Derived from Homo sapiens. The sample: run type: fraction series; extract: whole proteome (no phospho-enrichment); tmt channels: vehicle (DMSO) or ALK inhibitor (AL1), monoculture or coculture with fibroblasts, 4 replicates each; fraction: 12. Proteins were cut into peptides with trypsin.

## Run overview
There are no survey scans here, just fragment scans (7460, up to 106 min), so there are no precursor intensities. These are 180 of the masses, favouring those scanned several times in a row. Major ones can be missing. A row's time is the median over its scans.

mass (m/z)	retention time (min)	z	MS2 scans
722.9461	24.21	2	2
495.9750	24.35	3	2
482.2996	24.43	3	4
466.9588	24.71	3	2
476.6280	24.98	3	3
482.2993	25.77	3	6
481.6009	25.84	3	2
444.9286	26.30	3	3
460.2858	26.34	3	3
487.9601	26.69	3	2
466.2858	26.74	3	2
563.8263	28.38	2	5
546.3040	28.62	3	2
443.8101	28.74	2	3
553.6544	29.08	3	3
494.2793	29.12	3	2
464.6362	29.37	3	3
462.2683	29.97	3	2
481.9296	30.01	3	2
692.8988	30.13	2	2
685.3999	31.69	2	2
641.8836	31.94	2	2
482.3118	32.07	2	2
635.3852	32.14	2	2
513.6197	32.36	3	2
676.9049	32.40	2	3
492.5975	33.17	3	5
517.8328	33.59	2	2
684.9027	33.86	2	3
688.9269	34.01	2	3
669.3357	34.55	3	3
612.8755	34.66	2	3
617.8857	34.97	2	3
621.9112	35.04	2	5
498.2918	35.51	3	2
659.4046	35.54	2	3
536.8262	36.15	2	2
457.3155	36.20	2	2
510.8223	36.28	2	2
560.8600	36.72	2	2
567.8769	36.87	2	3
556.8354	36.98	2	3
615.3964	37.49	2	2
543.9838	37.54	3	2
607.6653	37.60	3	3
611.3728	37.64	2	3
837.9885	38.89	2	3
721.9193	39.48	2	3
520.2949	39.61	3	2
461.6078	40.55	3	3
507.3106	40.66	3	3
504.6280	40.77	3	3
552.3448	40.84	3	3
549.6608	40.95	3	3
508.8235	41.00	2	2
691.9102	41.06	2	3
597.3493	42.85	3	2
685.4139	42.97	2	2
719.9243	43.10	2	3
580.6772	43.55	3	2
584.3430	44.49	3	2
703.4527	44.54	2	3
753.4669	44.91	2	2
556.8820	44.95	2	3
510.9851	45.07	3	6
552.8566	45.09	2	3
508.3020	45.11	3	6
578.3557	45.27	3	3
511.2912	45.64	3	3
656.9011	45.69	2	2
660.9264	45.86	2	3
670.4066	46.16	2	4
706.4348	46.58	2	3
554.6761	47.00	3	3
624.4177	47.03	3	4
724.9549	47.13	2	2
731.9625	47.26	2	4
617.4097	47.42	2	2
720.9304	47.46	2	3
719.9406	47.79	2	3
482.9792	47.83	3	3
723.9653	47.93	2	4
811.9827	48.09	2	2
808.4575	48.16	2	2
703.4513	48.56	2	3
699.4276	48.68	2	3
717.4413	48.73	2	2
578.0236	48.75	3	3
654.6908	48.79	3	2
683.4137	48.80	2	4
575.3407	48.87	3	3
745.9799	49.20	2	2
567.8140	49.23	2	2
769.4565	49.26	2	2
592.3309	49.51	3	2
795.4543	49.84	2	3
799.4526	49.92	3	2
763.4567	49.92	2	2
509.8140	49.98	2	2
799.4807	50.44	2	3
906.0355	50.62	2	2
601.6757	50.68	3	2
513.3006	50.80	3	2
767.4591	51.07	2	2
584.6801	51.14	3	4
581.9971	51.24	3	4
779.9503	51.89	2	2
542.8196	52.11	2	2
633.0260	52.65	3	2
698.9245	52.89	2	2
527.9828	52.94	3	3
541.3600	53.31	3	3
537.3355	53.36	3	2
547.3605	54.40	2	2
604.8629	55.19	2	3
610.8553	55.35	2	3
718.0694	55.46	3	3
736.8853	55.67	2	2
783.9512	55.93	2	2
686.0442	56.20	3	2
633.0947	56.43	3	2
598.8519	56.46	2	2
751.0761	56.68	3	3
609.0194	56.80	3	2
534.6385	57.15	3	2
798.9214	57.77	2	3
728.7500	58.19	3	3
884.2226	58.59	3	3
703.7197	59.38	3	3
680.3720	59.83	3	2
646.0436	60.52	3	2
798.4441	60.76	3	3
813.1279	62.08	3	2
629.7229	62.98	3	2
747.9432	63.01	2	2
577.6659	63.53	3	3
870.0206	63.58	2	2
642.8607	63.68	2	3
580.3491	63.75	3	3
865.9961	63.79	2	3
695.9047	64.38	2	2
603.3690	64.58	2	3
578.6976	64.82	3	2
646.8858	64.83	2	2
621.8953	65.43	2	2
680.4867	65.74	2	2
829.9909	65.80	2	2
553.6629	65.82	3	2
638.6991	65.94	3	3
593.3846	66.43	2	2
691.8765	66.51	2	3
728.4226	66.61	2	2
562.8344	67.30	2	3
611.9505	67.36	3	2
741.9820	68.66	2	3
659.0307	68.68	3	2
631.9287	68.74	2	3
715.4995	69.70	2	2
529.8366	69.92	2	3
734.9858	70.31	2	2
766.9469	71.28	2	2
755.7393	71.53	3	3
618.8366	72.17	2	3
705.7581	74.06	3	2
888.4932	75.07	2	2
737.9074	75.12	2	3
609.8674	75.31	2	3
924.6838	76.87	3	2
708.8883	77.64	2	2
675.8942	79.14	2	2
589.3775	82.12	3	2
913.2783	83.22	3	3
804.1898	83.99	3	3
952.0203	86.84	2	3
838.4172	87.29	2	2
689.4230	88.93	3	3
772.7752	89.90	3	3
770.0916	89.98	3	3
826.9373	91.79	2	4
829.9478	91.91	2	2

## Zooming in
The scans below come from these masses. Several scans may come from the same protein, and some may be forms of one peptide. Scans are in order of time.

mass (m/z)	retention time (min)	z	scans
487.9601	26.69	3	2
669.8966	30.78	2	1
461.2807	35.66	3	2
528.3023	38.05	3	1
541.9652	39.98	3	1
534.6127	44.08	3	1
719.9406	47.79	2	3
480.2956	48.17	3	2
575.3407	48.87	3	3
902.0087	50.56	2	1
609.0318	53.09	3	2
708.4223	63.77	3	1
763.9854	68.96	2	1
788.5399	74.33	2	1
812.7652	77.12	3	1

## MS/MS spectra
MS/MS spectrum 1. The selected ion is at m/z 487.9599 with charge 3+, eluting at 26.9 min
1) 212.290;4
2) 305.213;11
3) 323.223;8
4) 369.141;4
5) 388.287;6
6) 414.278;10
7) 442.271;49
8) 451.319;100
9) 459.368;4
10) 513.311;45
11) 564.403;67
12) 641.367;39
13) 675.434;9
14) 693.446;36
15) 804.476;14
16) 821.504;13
Match: [+304.2071]-HAQQELK[+304.2071], very high
Source protein: Structural maintenance of chromosomes protein 2 (SMC2, O95347)
Explained peaks:
- 305.213: whole tag
- 414.278: a1
- 442.271: b1
- 451.319: y1
- 513.311: b2
- 564.403: y2
- 641.367: b3
- 675.434: y3-H2O
- 693.446: y3
- 804.476: y4-NH3
- 821.504: y4

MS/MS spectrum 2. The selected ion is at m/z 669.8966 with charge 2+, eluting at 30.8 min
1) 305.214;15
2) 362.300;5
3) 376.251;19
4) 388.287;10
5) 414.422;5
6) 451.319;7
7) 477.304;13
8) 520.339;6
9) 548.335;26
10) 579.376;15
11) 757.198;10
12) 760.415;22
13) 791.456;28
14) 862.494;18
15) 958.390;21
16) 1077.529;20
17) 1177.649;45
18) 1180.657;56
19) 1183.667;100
Match: [+304.2071]-ATAPDQK[+304.2071], very high
Source protein: Microtubule nucleation factor SSNA1 (SSNA1, O43805)
Explained peaks:
- 305.214: whole tag
- 376.251: b1
- 451.319: y1
- 520.339: a3
- 548.335: b3
- 579.376: y2
- 760.415: b5
- 791.456: y4
- 862.494: y5

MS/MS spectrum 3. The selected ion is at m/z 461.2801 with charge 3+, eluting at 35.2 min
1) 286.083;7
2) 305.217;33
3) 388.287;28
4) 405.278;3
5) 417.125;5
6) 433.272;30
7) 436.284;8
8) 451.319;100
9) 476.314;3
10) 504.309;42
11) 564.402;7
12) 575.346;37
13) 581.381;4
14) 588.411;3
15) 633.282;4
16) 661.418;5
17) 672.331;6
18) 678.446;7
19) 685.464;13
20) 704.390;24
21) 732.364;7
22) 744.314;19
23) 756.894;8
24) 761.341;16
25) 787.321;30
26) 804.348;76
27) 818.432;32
Match: [+304.2071]-QAAENIK[+304.2071], very high
Source protein: Acyl-protein thioesterase 1 (LYPLA1, O75608)
Explained peaks:
- 305.217: whole tag
- 405.278: a1
- 433.272: b1
- 451.319: y1
- 476.314: a2
- 504.309: b2
- 564.402: y2
- 575.346: b3
- 661.418: y3-NH3
- 678.446: y3
- 704.390: b4
- 818.432: b5

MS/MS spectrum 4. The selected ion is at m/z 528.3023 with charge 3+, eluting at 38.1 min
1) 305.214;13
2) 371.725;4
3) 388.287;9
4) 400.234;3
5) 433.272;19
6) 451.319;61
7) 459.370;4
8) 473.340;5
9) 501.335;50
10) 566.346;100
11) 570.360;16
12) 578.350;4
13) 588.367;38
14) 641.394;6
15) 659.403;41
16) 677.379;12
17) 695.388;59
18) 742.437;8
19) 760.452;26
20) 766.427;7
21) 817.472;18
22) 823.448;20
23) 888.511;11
Match: [+304.2071]-PVSATGAEDK[+304.2071], very high
Source protein: Bifunctional glutamate/proline--tRNA ligase (EPRS1, P07814)
Explained peaks:
- 305.214: whole tag
- 451.319: y1
- 473.340: a2
- 501.335: b2
- 566.346: y2
- 570.360: b3-H2O
- 588.367: b3
- 641.394: b4-H2O
- 659.403: b4
- 677.379: y3-H2O
- 695.388: y3
- 742.437: b5-H2O
- 760.452: b5
- 766.427: y4
- 817.472: b6
- 823.448: y5
- 888.511: b7

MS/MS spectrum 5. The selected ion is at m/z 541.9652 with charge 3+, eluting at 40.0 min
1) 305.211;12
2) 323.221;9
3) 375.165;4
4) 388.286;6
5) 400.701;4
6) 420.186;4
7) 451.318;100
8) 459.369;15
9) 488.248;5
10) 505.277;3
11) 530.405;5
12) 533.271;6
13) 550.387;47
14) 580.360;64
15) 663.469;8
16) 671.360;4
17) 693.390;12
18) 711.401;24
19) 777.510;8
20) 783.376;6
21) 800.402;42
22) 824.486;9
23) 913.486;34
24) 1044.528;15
Match: THYRLELMEK[+304.2071], very high
Source protein: FACT complex subunit SSRP1 (SSRP1, Q08945)
Explained peaks:
- 305.211: whole tag
- 400.701: b6 2+
- 451.318: y1
- 580.360: y2
- 671.360: b5
- 693.390: y8 2+
- 711.401: y3
- 783.376: b6-NH3
- 800.402: b6
- 824.486: y4
- 913.486: b7
- 1044.528: b8

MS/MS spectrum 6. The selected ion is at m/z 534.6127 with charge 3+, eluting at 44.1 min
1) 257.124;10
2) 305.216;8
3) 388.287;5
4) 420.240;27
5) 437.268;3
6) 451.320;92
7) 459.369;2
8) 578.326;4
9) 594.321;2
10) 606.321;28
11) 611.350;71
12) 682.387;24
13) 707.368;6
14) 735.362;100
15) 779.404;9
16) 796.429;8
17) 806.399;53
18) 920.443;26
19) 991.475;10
Match: [+304.2071]-DWEANAC[+57.0215]K[+304.2071], very high
Source protein: Glutamine--fructose-6-phosphate aminotransferase [isomerizing] 1 (GFPT1, Q06210)
Explained peaks:
- 257.124: int(ANA)
- 305.216: whole tag
- 420.240: b1
- 451.320: y1
- 578.326: a2
- 594.321: y2-NH3
- 606.321: b2
- 611.350: y2
- 682.387: y3
- 707.368: a3
- 735.362: b3
- 779.404: y4-NH3
- 796.429: y4
- 806.399: b4
- 920.443: b5
- 991.475: b6

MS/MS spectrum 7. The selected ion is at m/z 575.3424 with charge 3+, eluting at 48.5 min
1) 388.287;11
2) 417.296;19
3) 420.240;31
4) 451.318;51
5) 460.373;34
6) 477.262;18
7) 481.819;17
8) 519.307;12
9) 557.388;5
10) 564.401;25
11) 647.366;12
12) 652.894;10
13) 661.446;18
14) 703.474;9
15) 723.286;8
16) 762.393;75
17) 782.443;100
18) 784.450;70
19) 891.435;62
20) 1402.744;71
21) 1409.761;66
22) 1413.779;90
Match: [+304.2071]-DVQDELRIK[+304.2071], very high
Source protein: Structural maintenance of chromosomes protein 2 (SMC2, O95347)
Explained peaks:
- 417.296: y4 2+
- 420.240: b1
- 451.318: y1
- 481.819: y5 2+
- 519.307: b2
- 564.401: y2
- 647.366: b3
- 652.894: y8 2+
- 703.474: y3-NH3
- 762.393: b4
- 891.435: b5

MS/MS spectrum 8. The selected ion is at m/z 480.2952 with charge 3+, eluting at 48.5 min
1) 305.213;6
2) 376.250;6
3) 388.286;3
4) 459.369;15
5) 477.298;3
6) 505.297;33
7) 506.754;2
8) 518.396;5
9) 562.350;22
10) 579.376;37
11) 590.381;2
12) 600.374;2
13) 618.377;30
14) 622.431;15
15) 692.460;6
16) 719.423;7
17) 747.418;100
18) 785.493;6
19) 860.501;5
Match: [+304.2071]-AELEIQK[+304.2071], low; or [+304.2071]-AELELQK[+304.2071], low
Source protein: U4/U6.U5 tri-snRNP-associated protein 1 (SART1, O43290) (or a close relative)
Explained peaks under the best match:
- 305.213: whole tag
- 376.250: b1
- 477.298: a2
- 505.297: b2
- 562.350: y2-NH3
- 579.376: y2
- 590.381: a3
- 618.377: b3
- 692.460: y3
- 719.423: a4
- 747.418: b4
- 860.501: b5

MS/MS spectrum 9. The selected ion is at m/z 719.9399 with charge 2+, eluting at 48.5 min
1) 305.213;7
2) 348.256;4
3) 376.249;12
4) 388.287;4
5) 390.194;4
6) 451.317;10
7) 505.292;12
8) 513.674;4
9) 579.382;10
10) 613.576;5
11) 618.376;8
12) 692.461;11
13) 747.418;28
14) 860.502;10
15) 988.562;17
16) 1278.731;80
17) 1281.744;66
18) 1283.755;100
Match: [+304.2071]-AELEIQK[+304.2071], low; or [+304.2071]-AELELQK[+304.2071], low
Source protein: U4/U6.U5 tri-snRNP-associated protein 1 (SART1, O43290) (or a close relative)
Explained peaks under the best match:
- 305.213: whole tag
- 348.256: a1
- 376.249: b1
- 451.317: y1
- 505.292: b2
- 579.382: y2
- 618.376: b3
- 692.461: y3
- 747.418: b4
- 860.502: b5
- 988.562: b6

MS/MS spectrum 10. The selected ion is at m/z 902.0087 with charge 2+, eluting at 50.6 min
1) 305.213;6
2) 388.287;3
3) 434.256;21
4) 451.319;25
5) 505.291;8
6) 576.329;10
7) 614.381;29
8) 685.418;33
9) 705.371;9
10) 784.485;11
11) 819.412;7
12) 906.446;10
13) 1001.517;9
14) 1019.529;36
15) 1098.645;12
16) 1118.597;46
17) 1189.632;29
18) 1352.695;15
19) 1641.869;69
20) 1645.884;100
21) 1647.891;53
Match: [+304.2071]-EAAENSLVAYK[+304.2071], very high
Source protein: 14-3-3 protein epsilon (YWHAE, P62258)
Explained peaks:
- 305.213: whole tag
- 434.256: b1
- 451.319: y1
- 505.291: b2
- 576.329: b3
- 614.381: y2
- 685.418: y3
- 705.371: b4
- 784.485: y4
- 819.412: b5
- 906.446: b6
- 1001.517: b7-H2O
- 1019.529: b7
- 1098.645: y7
- 1118.597: b8
- 1189.632: b9
- 1352.695: b10

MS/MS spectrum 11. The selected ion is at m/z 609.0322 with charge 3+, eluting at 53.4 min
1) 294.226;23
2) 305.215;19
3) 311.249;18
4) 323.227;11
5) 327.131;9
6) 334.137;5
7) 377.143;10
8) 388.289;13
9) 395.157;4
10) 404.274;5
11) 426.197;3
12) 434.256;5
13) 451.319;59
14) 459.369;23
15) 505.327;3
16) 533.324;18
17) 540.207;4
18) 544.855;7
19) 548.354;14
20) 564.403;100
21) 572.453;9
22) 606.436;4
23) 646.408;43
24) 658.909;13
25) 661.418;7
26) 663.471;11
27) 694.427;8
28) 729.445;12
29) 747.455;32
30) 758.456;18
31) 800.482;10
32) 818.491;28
Match: [+304.2071]-EVITAQDTVIK[+304.2071], high
Source protein: Structural maintenance of chromosomes protein 2 (SMC2, O95347)
Explained peaks:
- 305.215: whole tag
- 434.256: b1
- 451.319: y1
- 505.327: a2
- 533.324: b2
- 564.403: y2
- 646.408: b3
- 663.471: y3
- 729.445: b4-H2O
- 747.455: b4
- 800.482: b5-H2O
- 818.491: b5

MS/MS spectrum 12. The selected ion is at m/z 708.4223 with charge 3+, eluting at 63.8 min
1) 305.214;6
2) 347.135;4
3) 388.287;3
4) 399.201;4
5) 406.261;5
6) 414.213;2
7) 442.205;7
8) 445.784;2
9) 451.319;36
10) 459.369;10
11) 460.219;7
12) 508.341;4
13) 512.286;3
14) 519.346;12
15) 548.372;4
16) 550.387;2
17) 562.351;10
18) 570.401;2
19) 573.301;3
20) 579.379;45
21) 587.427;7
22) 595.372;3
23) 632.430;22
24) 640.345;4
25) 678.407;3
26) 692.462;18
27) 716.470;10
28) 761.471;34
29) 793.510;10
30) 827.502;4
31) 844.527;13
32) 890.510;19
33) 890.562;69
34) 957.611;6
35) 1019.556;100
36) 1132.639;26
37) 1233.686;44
Match: [+304.2071]-TILEEEITPTIQK[+304.2071], very high
Source protein: Structural maintenance of chromosomes protein 2 (SMC2, O95347)
Explained peaks:
- 305.214: whole tag
- 406.261: b1
- 445.784: y5 2+
- 451.319: y1
- 519.346: b2
- 562.351: y2-NH3
- 579.379: y2
- 632.430: b3
- 692.462: y3
- 761.471: b4
- 793.510: y4
- 890.510: b5
- 890.562: y5
- 1019.556: b6
- 1132.639: b7
- 1233.686: b8

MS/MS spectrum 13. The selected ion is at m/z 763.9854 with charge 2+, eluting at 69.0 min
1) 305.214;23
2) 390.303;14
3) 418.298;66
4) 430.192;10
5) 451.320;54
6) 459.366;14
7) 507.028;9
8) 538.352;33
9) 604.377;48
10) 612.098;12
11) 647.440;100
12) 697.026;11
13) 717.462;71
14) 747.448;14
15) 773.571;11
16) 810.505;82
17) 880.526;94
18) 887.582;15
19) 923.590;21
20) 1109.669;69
Match: [+304.2071]-LWIYPVK[+304.2071], very high
Source protein: Mitochondrial amidoxime reducing component 2 (MTARC2, Q969Z3) (or a close relative)
Explained peaks:
- 305.214: whole tag
- 390.303: a1
- 418.298: b1
- 451.320: y1
- 604.377: b2
- 647.440: y3
- 717.462: b3
- 810.505: y4
- 880.526: b4
- 923.590: y5
- 1109.669: y6

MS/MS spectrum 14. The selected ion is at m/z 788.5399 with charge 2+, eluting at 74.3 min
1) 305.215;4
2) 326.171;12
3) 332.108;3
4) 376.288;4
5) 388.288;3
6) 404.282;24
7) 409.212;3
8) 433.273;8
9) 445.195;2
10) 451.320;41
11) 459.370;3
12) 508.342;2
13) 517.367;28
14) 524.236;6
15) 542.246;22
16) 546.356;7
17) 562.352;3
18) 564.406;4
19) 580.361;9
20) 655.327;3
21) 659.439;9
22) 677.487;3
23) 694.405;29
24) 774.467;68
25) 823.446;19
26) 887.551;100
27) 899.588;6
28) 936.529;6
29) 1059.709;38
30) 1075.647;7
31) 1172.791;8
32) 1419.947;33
Match: [+304.2071]-VIPTLALLK[+304.2071], very high
Source protein: Thioredoxin domain-containing protein 9 (TXNDC9, O14530)
Explained peaks:
- 305.215: whole tag
- 376.288: a1
- 404.282: b1
- 451.320: y1
- 517.367: b2
- 564.406: y2
- 677.487: y3
- 899.588: b6
- 1059.709: y7
- 1172.791: y8
Probable second peptide in the scan: [+304.2071]-QLLDLPLDTDLENEK[+304.2071] (3+), giving b2 546.356, y2 580.361, b3 659.439, y3 694.405, b4 774.467, y4 823.446, b5 887.551, y5 936.529

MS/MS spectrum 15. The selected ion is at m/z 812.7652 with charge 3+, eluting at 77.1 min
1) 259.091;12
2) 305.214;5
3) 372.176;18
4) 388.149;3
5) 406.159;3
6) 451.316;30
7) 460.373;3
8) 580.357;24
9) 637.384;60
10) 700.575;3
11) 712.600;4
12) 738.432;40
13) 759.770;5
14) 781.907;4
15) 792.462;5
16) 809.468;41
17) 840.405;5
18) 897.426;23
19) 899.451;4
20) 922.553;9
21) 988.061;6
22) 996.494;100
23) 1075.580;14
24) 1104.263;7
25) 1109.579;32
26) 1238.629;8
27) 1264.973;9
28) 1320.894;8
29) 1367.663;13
Match: [+304.2071]-EEYNGVIEEFLATGEK[+304.2071], very high
Source protein: Aminopeptidase B (RNPEP, Q9H4A4)
Explained peaks:
- 259.091: int(EE)
- 305.214: whole tag
- 372.176: int(IEE)
- 388.149: int(EEF-H2O)
- 406.159: int(EEF)
- 451.316: y1
- 580.357: y2
- 637.384: y3
- 738.432: y4
- 809.468: y5
- 840.405: b4
- 897.426: b5
- 922.553: y6
- 996.494: b6
- 1109.579: b7
- 1238.629: b8
- 1367.663: b9

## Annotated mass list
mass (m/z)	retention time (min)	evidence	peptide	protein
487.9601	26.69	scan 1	[+304.2071]-HAQQELK[+304.2071]	SMC2
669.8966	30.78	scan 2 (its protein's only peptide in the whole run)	[+304.2071]-ATAPDQK[+304.2071]	SSNA1 (rests on one peptide)
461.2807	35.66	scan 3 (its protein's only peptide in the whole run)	[+304.2071]-QAAENIK[+304.2071]	LYPLA1 (rests on one peptide)
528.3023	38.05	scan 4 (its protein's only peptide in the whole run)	[+304.2071]-PVSATGAEDK[+304.2071]	EPRS1 (rests on one peptide)
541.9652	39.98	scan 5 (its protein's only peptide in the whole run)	THYRLELMEK[+304.2071]	SSRP1 (rests on one peptide)
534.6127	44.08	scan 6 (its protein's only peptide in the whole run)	[+304.2071]-DWEANAC[+57.0215]K[+304.2071]	GFPT1 (rests on one peptide)
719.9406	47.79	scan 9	[+304.2071]-AELEIQK[+304.2071] (I or L uncertain)	SART1 (or a close relative)
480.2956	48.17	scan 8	[+304.2071]-AELEIQK[+304.2071] (I or L uncertain)	SART1 (or a close relative)
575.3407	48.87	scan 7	[+304.2071]-DVQDELRIK[+304.2071]	SMC2
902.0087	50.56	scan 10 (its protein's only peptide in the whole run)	[+304.2071]-EAAENSLVAYK[+304.2071]	YWHAE (rests on one peptide)
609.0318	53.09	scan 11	[+304.2071]-EVITAQDTVIK[+304.2071]	SMC2
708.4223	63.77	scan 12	[+304.2071]-TILEEEITPTIQK[+304.2071]	SMC2
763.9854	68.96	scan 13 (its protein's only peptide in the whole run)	[+304.2071]-LWIYPVK[+304.2071]	MTARC2 (or a close relative) (rests on one peptide)
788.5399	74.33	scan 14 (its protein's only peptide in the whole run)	[+304.2071]-VIPTLALLK[+304.2071]	TXNDC9 (rests on one peptide)
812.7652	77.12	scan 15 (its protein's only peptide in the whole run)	[+304.2071]-EEYNGVIEEFLATGEK[+304.2071]	RNPEP (rests on one peptide)

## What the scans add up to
- Scans 1, 7, 11 and 12: 4 peptides of Structural maintenance of chromosomes protein 2 (SMC2, O95347). These scans cover residues 197-209, 425-431, 683-691 and 880-890 of its 1197 residues.